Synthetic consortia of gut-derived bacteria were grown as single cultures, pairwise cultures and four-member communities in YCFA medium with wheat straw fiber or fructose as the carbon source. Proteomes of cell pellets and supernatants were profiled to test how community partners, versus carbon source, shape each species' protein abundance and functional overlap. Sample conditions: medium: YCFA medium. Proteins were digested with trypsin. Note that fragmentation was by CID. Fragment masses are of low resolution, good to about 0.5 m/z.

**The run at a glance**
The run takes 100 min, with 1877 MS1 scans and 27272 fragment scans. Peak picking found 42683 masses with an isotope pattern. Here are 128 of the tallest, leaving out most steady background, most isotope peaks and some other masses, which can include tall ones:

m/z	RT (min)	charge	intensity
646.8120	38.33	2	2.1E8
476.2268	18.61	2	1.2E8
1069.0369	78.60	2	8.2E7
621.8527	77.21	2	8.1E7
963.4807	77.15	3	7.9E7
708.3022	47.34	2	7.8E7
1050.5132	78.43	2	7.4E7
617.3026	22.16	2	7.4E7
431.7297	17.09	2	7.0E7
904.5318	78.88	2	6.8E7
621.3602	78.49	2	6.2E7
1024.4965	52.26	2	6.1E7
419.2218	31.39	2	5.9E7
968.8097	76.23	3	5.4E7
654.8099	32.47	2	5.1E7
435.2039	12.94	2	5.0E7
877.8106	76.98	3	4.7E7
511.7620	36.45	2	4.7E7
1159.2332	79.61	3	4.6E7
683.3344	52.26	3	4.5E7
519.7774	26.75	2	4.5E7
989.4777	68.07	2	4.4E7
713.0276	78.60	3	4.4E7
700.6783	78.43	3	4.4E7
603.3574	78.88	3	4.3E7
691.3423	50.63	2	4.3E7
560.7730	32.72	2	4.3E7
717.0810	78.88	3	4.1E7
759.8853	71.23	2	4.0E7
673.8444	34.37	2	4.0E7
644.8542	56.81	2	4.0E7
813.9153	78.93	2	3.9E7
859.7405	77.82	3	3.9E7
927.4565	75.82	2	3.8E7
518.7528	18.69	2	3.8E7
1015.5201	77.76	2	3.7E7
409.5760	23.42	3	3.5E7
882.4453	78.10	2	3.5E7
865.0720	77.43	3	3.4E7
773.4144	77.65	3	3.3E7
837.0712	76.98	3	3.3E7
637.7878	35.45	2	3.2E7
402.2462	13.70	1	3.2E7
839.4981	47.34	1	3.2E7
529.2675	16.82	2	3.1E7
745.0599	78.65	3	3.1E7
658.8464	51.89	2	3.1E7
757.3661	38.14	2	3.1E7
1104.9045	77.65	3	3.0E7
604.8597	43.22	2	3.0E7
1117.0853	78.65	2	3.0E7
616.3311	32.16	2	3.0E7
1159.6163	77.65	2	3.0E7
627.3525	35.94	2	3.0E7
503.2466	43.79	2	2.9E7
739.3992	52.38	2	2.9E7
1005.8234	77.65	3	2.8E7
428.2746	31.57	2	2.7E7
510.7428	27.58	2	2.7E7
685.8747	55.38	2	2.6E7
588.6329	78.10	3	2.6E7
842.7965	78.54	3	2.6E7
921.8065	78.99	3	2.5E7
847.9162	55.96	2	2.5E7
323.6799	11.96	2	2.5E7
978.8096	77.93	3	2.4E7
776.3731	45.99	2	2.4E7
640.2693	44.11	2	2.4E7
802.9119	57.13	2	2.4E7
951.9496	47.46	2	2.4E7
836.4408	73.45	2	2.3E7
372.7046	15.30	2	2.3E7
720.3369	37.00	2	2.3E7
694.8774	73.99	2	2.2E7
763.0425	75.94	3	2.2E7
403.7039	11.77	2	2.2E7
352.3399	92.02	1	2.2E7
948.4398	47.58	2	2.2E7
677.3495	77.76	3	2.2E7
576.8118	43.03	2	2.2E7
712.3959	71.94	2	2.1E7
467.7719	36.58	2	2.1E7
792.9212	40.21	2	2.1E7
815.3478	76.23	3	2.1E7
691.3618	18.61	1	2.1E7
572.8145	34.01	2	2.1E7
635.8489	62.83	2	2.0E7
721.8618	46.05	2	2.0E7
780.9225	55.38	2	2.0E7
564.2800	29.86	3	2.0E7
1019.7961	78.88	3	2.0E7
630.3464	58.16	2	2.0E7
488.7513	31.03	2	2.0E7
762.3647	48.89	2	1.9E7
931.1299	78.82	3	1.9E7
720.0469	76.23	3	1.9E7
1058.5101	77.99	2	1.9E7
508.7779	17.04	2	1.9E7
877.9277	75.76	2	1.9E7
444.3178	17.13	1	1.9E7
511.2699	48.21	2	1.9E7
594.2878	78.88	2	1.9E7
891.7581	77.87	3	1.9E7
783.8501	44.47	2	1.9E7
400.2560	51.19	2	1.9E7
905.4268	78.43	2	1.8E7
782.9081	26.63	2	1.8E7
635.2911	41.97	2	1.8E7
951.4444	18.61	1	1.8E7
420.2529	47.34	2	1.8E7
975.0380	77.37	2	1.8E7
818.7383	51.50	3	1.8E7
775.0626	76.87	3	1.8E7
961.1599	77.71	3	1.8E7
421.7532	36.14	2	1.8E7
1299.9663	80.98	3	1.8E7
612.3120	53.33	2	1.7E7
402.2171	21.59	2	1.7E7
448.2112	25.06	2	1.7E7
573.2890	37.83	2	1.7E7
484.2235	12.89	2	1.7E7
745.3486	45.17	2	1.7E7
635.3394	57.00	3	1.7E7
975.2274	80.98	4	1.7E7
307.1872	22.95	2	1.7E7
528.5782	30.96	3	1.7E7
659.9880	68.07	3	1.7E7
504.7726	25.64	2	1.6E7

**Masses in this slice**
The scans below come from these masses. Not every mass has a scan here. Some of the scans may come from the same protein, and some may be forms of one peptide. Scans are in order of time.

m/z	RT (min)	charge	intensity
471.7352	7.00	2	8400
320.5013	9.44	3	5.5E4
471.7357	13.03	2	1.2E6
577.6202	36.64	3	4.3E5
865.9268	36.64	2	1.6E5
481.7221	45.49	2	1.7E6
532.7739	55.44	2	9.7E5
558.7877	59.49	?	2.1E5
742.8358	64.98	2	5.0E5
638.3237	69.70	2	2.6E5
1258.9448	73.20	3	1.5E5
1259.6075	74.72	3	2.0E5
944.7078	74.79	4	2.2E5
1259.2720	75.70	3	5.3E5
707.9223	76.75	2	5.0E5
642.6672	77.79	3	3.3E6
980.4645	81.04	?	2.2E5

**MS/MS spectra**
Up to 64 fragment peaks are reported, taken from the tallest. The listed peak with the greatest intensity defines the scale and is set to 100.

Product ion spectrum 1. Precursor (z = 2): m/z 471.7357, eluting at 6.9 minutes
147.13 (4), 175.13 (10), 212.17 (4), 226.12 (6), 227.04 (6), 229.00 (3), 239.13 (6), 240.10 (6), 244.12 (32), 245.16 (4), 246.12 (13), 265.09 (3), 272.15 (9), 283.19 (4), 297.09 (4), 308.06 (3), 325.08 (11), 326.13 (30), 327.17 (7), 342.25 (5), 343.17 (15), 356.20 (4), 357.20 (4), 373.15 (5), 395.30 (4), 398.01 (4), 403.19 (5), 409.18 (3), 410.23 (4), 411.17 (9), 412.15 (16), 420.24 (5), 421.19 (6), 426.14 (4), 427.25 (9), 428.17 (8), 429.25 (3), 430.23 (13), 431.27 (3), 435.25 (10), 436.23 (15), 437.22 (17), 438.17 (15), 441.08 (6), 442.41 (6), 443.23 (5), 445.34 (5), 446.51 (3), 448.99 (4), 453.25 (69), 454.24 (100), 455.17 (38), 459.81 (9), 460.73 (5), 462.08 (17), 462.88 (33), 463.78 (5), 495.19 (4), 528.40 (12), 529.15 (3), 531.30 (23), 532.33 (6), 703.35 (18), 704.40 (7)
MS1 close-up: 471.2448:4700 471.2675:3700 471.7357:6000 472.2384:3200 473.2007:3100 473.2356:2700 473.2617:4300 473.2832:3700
Peak assignments:
precursor-H2O++ 462.88
y3-NH3 326.13
y5 531.30
y7 703.35
b4 412.15
y3 343.17
y4 430.23
y1 175.13
y2 272.15
y7 isotope 704.40
y5 isotope 532.33
a2 212.17
b5-H2O 495.19
b3 297.09
y4 isotope 431.27
Matches:
- [Gln->pyro-Glu]-QKGDTSAPR [very high]

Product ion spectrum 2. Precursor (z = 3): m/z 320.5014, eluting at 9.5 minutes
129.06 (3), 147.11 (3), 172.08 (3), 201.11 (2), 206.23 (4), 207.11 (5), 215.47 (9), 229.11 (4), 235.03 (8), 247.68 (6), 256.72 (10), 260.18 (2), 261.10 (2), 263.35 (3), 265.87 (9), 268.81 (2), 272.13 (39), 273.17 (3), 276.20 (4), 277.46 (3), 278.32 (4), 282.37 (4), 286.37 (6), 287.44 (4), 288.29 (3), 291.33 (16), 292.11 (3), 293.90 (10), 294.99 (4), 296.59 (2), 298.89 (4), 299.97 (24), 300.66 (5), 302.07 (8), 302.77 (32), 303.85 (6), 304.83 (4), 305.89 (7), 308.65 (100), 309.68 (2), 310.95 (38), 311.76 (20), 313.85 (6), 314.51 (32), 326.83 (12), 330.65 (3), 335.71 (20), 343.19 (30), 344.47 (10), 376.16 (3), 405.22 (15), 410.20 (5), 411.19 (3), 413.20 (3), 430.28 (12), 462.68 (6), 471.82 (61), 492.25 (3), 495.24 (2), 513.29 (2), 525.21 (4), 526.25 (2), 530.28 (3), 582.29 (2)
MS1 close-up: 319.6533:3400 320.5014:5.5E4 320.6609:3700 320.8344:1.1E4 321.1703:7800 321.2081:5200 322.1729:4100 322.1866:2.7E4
Against scan 1, this peptide measures about 17.03 Da heavier. Recurring here: that scan's y2, y3 and y4.
Peak assignments:
y2 272.13
precursor-H2O+++ 314.51
y3 343.19
b7-H2O++ 335.71
y4 430.28
b5-H2O++ 256.72
b7++ 344.47
b5++ 265.87
b4++ or y4++ 215.47
b5 530.28
Matches:
- QKGDTSAPR [high]

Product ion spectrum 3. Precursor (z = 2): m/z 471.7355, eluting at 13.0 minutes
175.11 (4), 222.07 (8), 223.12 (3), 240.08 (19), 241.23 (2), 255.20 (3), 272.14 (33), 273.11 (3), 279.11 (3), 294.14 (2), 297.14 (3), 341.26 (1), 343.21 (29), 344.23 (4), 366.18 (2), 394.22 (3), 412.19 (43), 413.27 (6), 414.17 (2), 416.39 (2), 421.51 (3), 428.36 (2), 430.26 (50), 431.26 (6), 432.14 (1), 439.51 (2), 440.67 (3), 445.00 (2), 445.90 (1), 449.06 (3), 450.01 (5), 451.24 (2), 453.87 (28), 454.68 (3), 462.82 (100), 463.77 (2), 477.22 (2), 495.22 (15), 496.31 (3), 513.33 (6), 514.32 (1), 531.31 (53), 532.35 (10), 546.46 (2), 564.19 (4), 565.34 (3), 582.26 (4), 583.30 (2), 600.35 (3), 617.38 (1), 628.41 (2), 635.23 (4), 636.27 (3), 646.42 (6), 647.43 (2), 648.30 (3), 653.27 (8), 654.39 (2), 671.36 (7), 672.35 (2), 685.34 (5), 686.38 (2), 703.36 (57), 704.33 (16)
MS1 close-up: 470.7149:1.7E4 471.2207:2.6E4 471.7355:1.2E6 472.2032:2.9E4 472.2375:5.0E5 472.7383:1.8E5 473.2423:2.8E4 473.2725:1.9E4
The same precursor as scan 1, but 6 min later. The peaks in common include that scan's b3, b4, y1, y2, y3, y4, y5 and y7.
Peak assignments:
precursor-H2O++ 462.82
y7 703.36
y5 531.31
y4 430.26
b4 412.19
y2 272.14
y3 343.21
b2 240.08
y7 isotope 704.33
b5-H2O 495.22
y5 isotope 532.35
b2-H2O 222.07
b7-H2O 653.27
b7 671.36
y6 646.42
y4 isotope 431.26
y7-H2O 685.34
b6-H2O 582.26
y1 175.11
b3 297.14
b3-H2O 279.11
y2-NH3 255.20
b6 600.35
b4-H2O 394.22
y6 isotope 647.43
b7 isotope 672.35
Matches:
- [Gln->pyro-Glu]-QKGDTSAPR [very high]

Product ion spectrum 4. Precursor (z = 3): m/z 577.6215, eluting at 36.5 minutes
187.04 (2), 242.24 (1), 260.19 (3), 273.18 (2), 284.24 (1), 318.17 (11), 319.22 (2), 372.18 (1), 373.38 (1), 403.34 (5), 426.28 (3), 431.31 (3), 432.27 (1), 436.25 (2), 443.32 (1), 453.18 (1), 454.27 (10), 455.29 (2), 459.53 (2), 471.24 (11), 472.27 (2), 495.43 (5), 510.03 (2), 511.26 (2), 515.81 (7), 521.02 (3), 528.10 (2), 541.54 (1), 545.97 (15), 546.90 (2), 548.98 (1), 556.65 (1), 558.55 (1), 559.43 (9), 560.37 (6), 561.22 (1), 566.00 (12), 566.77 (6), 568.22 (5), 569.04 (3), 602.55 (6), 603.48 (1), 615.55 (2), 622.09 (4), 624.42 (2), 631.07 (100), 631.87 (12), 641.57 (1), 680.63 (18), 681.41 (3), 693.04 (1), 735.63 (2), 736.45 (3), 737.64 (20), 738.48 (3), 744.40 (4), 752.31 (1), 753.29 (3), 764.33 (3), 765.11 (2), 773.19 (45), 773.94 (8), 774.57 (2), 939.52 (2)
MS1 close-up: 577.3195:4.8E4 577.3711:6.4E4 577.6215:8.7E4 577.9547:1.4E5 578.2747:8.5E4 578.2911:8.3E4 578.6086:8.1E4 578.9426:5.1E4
Peak assignments:
y12++ 631.07
y15++ 773.19
y14++ 737.64
y13++ 680.63
y10++ 545.97
b5 471.24
b5-NH3 or y13+++ 454.27
y11++ 602.55
y9++ 495.43
b5 isotope 472.27
b6 528.10
Matches:
- GEANVGLTADHAYTVGR [very high]

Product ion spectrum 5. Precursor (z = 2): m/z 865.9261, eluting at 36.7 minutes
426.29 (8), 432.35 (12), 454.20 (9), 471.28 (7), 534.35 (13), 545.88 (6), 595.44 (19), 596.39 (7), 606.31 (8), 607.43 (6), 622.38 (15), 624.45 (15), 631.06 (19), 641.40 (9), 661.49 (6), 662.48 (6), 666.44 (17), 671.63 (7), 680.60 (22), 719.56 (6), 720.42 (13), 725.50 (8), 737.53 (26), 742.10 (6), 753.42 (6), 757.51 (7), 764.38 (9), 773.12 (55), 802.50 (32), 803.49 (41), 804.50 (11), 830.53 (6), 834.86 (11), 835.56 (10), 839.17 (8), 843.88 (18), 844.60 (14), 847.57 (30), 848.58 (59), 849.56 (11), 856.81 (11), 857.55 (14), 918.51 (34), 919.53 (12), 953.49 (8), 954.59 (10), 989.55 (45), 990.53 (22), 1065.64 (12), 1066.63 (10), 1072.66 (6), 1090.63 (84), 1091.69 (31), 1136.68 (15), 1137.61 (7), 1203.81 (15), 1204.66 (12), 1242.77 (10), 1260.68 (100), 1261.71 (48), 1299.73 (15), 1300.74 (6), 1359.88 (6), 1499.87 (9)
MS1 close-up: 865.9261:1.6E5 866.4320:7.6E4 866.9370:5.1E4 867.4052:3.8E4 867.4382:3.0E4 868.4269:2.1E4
The same neutral mass as scan 4, at another charge and at about the same time. Shared peaks include that scan's b5, y10++, y12++, y13++, y14++ and y15++.
Peak assignments:
y12 1260.68
y10 1090.63
y15++ 773.12
y12 isotope 1261.71
y9 989.55
y7 803.49
y8 918.51
y10 isotope 1091.69
y14++ 737.53
y9 isotope 990.53
y13++ 680.60
y12++ 631.06
y5 595.44
y6 666.44
b13 1299.73
y11 1203.81
b7-NH3 624.45
b12 1136.68
y4 432.35
y8 isotope 919.53
y11 isotope 1204.66
b11 1065.64
precursor-H2O++ 856.81
y7 isotope 804.50
y12-H2O 1242.77
b7 641.40
b5-NH3 454.20
b15 1499.87
b8-NH3 725.50
b5 471.28
b12 isotope 1137.61
y5 isotope 596.39
y13-H2O++ 671.63
y10++ 545.88
y10-H2O 1072.66
b13 isotope 1300.74
y13 1359.88
Matches:
- GEANVGLTADHAYTVGR [very high]

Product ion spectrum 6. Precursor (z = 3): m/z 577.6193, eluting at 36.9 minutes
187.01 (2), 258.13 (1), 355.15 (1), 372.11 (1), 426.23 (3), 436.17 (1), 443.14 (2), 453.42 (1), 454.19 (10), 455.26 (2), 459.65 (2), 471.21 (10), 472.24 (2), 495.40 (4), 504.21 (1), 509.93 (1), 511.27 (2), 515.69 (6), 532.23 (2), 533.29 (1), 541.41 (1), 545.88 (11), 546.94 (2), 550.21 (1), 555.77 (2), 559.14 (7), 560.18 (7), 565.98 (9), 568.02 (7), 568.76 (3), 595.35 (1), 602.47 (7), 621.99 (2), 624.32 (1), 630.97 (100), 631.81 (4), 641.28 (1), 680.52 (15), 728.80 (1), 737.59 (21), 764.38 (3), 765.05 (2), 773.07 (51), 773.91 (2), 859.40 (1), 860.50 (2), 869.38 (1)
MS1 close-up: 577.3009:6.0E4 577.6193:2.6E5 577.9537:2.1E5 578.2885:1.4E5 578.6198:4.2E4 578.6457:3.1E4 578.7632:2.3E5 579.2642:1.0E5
The same neutral mass as scan 5, in a different charge state and at about the same time. Shared peaks include scan 5's b5, y10++, y12++, y13++, y14++ and y15++.
Peak assignments:
y12++ 630.97
y15++ 773.07
y14++ 737.59
y13++ 680.52
y10++ 545.88
b5-NH3 or y13+++ 454.19
b5 471.21
y11++ 602.47
y15+++ 515.69
y9++ 495.40
b12++ 568.76
b5 isotope 472.24
Matches:
- GEANVGLTADHAYTVGR [very high]

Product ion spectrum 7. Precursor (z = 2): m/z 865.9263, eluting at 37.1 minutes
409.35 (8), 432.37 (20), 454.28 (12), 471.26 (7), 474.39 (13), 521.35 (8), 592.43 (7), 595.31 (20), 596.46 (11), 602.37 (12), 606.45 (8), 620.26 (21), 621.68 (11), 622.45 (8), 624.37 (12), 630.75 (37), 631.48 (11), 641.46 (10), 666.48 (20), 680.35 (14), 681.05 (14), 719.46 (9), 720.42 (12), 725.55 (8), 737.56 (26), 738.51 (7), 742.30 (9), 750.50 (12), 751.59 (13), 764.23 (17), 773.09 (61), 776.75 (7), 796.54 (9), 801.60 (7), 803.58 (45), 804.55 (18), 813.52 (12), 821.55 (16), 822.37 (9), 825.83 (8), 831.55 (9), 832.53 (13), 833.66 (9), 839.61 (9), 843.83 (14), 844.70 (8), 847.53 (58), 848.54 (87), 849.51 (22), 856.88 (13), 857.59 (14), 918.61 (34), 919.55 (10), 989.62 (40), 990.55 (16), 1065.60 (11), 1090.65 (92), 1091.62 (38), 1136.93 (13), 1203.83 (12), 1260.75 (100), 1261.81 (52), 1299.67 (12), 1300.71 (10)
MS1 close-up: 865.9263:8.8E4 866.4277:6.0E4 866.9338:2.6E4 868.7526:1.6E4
Same precursor as scan 5 and at about the same time. Shared peaks include that scan's y8, y9, y10, y11, y12, y12++, y14++ and y15++.
Peak assignments:
y12 1260.75
y10 1090.65
y15++ 773.09
y12 isotope 1261.81
y7 803.58
y9 989.62
y10 isotope 1091.62
y12++ 630.75
y8 918.61
y14++ 737.56
y4 432.37
y5 595.31
y6 666.48
y7 isotope 804.55
y9 isotope 990.55
precursor-H2O++ 856.88
y11++ 602.37
b7-NH3 624.37
y11 1203.83
b15++ 750.50
b13 1299.67
b5-NH3 454.28
b9 813.52
b11 1065.60
y8 isotope 919.55
b7 641.46
b13 isotope 1300.71
b9-NH3 796.54
b8-NH3 725.55
b5 471.26
Matches:
- GEANVGLTADHAYTVGR [very high]

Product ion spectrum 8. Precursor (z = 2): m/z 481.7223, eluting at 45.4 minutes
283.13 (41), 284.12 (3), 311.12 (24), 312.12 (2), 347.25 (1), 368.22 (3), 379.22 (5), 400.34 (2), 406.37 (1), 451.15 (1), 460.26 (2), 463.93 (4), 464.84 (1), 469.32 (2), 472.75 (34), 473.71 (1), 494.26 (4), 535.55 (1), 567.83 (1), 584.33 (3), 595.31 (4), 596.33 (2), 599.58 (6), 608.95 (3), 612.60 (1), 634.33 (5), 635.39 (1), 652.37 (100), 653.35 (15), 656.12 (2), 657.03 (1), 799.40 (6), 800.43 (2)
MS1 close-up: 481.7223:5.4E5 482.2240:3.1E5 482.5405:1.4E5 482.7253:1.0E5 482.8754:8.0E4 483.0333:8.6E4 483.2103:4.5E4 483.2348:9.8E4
Peak assignments:
y6 652.37
a2 283.13
precursor-H2O++ 472.75
b2 311.12
y6 isotope 653.35
y7 799.40
y6-H2O 634.33
y3 379.22
y4 494.26
y5 595.31
b5 584.33
b3 368.22
y7 isotope 800.43
y5 isotope 596.33
Matches:
- YFGTDGFR [very high]

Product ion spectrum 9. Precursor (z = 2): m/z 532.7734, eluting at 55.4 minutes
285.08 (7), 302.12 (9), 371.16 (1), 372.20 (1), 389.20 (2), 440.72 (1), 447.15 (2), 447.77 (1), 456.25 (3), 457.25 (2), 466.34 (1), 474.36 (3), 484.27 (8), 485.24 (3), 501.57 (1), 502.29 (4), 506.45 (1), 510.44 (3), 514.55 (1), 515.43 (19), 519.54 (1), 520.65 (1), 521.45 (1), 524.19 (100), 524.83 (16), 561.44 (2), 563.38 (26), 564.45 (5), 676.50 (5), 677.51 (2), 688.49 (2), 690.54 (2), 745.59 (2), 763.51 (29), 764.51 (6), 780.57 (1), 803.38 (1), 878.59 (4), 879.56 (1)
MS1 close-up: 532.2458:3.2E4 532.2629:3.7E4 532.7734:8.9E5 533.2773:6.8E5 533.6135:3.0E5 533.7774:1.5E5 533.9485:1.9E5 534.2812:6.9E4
Peak assignments:
precursor-H2O++ 524.19
y7 763.51
y5 563.38
b2 302.12
b4-H2O 484.27
y7 isotope 764.51
y5 isotope 564.45
y6 676.50
y8 878.59
b4 502.29
b4-H2O isotope 485.24
a4 474.36
b3 389.20
y7-H2O 745.59
y6 isotope 677.51
y8 isotope 879.56
Matches:
- WDSIPFATK [very high]

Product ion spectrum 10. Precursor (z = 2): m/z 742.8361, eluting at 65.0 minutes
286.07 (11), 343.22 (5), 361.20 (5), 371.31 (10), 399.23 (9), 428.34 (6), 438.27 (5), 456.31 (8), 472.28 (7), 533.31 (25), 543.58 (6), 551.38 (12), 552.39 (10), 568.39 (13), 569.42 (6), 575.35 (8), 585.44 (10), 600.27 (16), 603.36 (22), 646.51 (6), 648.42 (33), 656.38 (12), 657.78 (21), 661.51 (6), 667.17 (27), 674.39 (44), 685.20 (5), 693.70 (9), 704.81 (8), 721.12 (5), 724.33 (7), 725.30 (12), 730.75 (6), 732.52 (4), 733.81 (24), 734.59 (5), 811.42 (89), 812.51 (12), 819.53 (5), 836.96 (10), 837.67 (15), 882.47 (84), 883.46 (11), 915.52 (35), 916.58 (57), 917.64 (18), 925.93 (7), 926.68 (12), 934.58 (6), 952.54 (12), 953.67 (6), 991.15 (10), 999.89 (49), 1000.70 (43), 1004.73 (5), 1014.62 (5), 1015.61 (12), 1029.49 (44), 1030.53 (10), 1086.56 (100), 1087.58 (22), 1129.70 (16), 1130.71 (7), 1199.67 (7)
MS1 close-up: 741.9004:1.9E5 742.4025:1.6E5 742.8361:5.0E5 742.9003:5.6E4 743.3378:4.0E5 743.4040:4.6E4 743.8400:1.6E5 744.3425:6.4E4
Peak assignments:
y10 1086.56
y7 811.42
y8 882.47
y9 1029.49
b7 674.39
y6 648.42
y5 533.31
precursor-H2O++ 733.81
y10 isotope 1087.58
b6 603.36
y12++ 657.78
y11++ 600.27
y7 isotope 812.51
b9 952.54
b7-H2O 656.38
y8 isotope 883.46
y9 isotope 1030.53
a4 371.31
b6-H2O 585.44
b4 399.23
a6 575.35
b5 456.31
y11 1199.67
a7 646.51
b9-H2O 934.58
b9 isotope 953.67
a5 428.34
b8-H2O 819.53
b5-H2O 438.27
y3 361.20
y3-H2O 343.22
Matches:
- GLDIGFAYDGDADR [very high]

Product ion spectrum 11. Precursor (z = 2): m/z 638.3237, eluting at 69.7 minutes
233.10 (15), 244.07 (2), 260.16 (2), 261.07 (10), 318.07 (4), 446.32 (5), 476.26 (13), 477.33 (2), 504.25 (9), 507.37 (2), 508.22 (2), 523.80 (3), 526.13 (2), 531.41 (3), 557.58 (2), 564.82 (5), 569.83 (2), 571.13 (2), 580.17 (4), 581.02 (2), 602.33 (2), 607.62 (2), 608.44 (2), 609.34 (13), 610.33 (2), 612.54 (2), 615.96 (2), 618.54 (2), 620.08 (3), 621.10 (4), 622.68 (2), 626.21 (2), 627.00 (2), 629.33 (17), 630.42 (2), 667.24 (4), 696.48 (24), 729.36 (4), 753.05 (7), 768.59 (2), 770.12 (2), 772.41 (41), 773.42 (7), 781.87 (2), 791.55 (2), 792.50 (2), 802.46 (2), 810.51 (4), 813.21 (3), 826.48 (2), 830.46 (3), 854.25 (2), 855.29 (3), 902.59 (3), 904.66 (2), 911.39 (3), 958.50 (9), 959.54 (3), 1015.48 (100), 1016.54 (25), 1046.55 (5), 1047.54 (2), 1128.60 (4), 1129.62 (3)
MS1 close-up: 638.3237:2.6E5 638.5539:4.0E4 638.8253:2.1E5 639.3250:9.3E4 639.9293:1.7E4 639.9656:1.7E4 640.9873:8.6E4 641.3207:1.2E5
Peak assignments:
y8 1015.48
y6 772.41
precursor-H2O++ 629.33
a2 233.10
y5 609.34
a4 476.26
b2 261.07
y7 958.50
b4 504.25
y6 isotope 773.42
y4 446.32
y9++ 564.82
b3 318.07
b5 667.24
y9 1128.60
y7 isotope 959.54
b6 830.46
y5 isotope 610.33
Matches:
- FLGWYYGELK [very high]

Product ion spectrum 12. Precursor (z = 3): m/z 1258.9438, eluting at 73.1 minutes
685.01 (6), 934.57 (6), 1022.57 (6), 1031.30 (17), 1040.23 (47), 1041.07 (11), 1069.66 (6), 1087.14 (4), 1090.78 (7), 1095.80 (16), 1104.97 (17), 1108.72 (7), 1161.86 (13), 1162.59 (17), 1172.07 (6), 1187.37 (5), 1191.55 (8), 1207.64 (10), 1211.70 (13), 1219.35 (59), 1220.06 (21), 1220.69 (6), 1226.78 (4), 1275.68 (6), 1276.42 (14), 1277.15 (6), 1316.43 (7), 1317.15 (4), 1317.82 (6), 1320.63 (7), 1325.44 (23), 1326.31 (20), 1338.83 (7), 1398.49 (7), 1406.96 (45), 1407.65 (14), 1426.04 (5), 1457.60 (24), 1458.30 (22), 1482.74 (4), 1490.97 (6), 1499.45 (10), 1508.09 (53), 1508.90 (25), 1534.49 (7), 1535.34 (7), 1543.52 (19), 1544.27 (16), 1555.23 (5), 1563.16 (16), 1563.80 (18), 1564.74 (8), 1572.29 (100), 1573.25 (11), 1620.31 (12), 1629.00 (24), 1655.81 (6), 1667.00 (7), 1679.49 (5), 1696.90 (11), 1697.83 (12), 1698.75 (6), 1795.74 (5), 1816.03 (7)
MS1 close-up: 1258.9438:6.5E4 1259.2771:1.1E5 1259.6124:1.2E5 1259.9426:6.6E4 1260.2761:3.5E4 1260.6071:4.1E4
Peak assignments:
y23++ 1219.35
y28++ 1508.09
y20++ 1040.23
y26++ 1406.96
y27++ 1457.60
y25++ 1325.44
y29++ 1543.52
y20-H2O++ 1031.30
y21++ 1104.97
y21-H2O++ 1095.80
y22++ 1161.86
b16 isotope 1697.83
b16 1696.90
b12-H2O 1207.64
b13 1338.83
b21++ 1090.78
b13-H2O 1320.63
y10 1069.66
y24++ 1275.68
y18++ 934.57
y13++ 685.01
y14 1482.74
Matches:
- SVFDALGATTYVINDEPNGTNINNNAGSTHIEGLQK [high]

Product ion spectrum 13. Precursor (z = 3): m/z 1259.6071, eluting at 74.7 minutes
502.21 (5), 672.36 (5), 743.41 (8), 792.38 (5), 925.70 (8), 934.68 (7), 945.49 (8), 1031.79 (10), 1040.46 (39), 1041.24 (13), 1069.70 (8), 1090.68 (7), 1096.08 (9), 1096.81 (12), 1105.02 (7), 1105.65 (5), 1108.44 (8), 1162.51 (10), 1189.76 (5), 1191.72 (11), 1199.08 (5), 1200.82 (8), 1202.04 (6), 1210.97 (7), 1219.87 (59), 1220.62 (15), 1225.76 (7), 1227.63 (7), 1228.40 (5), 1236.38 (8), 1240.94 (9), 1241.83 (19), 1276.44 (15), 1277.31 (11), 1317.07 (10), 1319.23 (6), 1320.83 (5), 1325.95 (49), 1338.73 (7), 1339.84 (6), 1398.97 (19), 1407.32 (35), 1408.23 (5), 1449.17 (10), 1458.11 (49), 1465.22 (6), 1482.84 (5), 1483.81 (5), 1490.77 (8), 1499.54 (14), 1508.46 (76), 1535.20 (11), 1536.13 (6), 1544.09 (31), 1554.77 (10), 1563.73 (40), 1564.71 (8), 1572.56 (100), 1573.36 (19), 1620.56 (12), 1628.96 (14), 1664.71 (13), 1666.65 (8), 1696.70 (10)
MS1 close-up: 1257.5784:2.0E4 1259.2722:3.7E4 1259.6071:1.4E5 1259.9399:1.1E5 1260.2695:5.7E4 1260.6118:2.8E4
Peak assignments:
y30++ 1572.56
y28++ 1508.46
y23++ 1219.87
y27++ 1458.11
y25++ 1325.95
y20++ 1040.46
y26++ 1407.32
y29++ 1544.09
y24++ 1276.44
y31++ 1628.96
y32++ 1664.71
y29-NH3++ or y29-H2O++ 1535.20
y27-NH3++ or y27-H2O++ 1449.17
y20-H2O++ 1031.79
y22++ 1162.51
b16 1696.70
y21-H2O++ 1096.08
b10-H2O 945.49
b32++ 1666.65
b8-H2O 743.41
y10 1069.70
b11-H2O 1108.44
b13 1338.73
b12 1225.76
y21++ 1105.02
y18++ 934.68
b13 isotope 1339.84
b13-H2O 1320.83
y14 1482.84
b5-H2O 502.21
y14 isotope 1483.81
b7-H2O 672.36
Matches:
- SVFDALGATTYVINDEPN[Deamidated]GTNINNNAGSTHIEGLQK selected as M+1 [low]
- SVFDALGATTYVINDEPNGTNINNN[Deamidated]AGSTHIEGLQK selected as M+1 [very low]
- SVFDALGATTYVINDEPNGTNINN[Deamidated]NAGSTHIEGLQK selected as M+1 [very low]
- SVFDALGATTYVINDEPNGTNIN[Deamidated]NNAGSTHIEGLQK selected as M+1 [very low]

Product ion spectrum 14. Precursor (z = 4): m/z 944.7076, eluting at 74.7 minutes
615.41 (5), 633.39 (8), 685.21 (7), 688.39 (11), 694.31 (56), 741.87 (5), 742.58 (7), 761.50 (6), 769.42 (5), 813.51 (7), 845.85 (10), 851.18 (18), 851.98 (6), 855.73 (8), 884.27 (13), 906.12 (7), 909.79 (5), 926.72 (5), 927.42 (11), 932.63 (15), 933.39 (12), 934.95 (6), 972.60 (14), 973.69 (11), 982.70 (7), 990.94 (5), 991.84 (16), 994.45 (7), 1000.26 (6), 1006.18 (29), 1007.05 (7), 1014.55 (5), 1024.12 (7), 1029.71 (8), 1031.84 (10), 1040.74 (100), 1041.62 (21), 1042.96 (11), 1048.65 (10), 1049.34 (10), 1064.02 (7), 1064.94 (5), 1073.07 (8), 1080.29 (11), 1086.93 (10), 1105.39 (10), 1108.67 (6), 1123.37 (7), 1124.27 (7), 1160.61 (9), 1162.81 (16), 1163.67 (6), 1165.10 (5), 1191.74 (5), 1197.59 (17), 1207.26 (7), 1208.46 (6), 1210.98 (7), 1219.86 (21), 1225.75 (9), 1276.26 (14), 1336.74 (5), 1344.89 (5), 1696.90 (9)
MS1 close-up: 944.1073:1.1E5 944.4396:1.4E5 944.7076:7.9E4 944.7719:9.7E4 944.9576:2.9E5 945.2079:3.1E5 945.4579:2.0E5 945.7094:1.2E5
Peak assignments:
y20++ 1040.74
y20+++ 694.31
y28+++ 1006.18
y23++ 1219.86
y24+++ 851.18
a12 or y34+++ 1197.59
y19++ 991.84
y22++ 1162.81
y24++ 1276.26
y25+++ 884.27
y6 688.39
y30+++ 1048.65
y21++ 1105.39
b12 1225.75
b16 1696.90
y29+++ 1029.71
b6 633.39
y23+++ 813.51
y14++ 742.58
b11-H2O 1108.67
b8 761.50
y18++ 934.95
b6-H2O 615.41
Matches:
- SVFDALGATTYVINDEPNGTNINNNAGSTHIEGLQ[Deamidated]K [very low]
- SVFDALGATTYVINDEPN[Deamidated]GTNINNNAGSTHIEGLQK [very low]
- SVFDALGATTYVINDEPNGTN[Deamidated]INNNAGSTHIEGLQK [very low]
- SVFDALGATTYVINDEPNGTNINNN[Deamidated]AGSTHIEGLQK [very low]
Same sequence; the site is what is uncertain.

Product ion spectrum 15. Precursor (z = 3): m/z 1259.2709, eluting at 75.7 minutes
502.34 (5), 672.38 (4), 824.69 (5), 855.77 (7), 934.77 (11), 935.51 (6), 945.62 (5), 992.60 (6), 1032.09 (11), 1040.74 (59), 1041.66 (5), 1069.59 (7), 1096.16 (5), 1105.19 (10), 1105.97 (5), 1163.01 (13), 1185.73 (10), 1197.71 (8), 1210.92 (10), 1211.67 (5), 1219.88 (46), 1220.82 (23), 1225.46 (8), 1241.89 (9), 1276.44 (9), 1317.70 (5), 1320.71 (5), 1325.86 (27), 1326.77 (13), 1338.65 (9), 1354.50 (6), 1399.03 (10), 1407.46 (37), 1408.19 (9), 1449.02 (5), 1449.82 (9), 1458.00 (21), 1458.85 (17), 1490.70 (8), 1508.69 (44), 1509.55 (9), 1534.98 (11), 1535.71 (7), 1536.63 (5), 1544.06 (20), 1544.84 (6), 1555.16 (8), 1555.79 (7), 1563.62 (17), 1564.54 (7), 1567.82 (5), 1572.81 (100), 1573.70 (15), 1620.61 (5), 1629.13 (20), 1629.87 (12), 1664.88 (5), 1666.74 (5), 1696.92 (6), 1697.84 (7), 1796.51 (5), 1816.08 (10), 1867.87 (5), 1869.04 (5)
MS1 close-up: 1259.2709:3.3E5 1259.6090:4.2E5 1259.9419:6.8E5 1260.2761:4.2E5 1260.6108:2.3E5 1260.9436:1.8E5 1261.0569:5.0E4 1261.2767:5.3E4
Peak assignments:
y20++ 1040.74
y23++ 1219.88
y28++ 1508.69
y26++ 1407.46
y25++ 1325.86
y27++ 1458.00
y29++ 1544.06
y31++ 1629.13
y30-H2O++ or y30-NH3++ 1563.62
y22++ 1163.01
y29-H2O++ 1534.98
y18++ 934.77
y21++ 1105.19
y24++ 1276.44
b13 1338.65
a12 or y34+++ 1197.71
b12 1225.46
y10 1069.59
b16 isotope 1697.84
a10 935.51
b16 1696.92
b15 1567.82
y18 1867.87
y18 isotope 1869.04
y21-H2O++ 1096.16
b13-H2O 1320.71
b5-H2O 502.34
b7-H2O 672.38
Matches:
- SVFDALGATTYVINDEPN[Deamidated]GTNINNNAGSTHIEGLQK [low]
- SVFDALGATTYVINDEPNGTNINNN[Deamidated]AGSTHIEGLQK [very low]
- SVFDALGATTYVINDEPNGTNINN[Deamidated]NAGSTHIEGLQK [very low]
- SVFDALGATTYVINDEPNGTNIN[Deamidated]NNAGSTHIEGLQK [very low]
Same sequence; the site is what is uncertain.

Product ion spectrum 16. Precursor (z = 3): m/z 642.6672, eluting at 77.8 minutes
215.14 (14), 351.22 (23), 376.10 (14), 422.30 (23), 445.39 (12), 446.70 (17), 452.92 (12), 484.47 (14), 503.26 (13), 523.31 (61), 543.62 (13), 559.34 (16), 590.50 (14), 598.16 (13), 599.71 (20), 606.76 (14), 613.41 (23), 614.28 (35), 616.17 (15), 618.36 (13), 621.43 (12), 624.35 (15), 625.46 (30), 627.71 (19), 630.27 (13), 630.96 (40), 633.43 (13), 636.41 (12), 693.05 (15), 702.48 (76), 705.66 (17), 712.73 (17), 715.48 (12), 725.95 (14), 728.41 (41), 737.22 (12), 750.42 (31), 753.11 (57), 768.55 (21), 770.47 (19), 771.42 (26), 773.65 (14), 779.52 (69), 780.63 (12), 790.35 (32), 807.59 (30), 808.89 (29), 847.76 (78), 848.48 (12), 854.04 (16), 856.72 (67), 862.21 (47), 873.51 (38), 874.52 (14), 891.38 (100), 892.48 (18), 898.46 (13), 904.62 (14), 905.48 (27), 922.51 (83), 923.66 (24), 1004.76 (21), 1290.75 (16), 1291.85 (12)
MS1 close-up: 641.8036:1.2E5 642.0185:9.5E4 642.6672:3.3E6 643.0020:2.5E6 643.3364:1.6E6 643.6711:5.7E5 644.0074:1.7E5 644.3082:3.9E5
Peak assignments:
b8 891.38
y9 922.51
b13++ 702.48
b15-H2O++ 779.52
y16++ 856.72
y5 523.31
b14++ 753.11
b16++ 862.21
b7 728.41
b8-H2O 873.51
y7 750.42
y8 807.59
y9-NH3 905.48
y14++ 771.42
y9 isotope 923.66
b6 613.41
y3 351.22
y4 422.30
y11++ 599.71
b8 isotope 892.48
b12 1290.75
b2 215.14
b5 484.47
b8-H2O isotope 874.52
b9++ 503.26
y6-H2O 618.36
y6 636.41
b12 isotope 1291.85
y9-H2O++ 452.92
Matches:
- TIGLVEDYIDGNLTAFGK [very high]

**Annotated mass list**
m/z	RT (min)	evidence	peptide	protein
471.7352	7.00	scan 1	[Gln->pyro-Glu]-QKGDTSAPR	glmM
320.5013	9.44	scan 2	QKGDTSAPR	glmM
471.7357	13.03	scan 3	[Gln->pyro-Glu]-QKGDTSAPR	glmM
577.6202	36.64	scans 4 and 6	GEANVGLTADHAYTVGR	glmM
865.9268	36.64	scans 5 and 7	GEANVGLTADHAYTVGR	glmM
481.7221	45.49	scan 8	YFGTDGFR	glmM
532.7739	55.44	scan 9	WDSIPFATK	glmM
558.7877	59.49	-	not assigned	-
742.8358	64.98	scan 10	GLDIGFAYDGDADR	glmM
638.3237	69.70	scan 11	FLGWYYGELK	glmM
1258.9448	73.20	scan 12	SVFDALGATTYVINDEPNGTNINNNAGSTHIEGLQK	glmM
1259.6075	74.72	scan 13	SVFDALGATTYVINDEPN[Deamidated]GTNINNNAGSTHIEGLQK selected as M+1 (uncertain)	glmM, if the peptide is right
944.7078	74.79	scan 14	SVFDALGATTYVINDEPNGTNINNNAGSTHIEGLQ[Deamidated]K (only a guess)	glmM, if the peptide is right
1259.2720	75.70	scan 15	SVFDALGATTYVINDEPN[Deamidated]GTNINNNAGSTHIEGLQK (only a guess)	glmM, if the peptide is right
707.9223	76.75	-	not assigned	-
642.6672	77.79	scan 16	TIGLVEDYIDGNLTAFGK	glmM
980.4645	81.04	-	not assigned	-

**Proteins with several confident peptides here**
- Scans 1, 2, 3, 4, 5, 6, 7, 8, 9, 10, 11, 12 and 16: 8 peptides of Phosphoglucosamine mutase (glmM, A0A1M6FJV8, Butyrivibrio fibrisolvens). These scans cover residues 4-38, 40-48, 129-146, 148-156, 204-239 and 245-258 of its 462 residues. Scans 13, 14 and 15 may belong here too.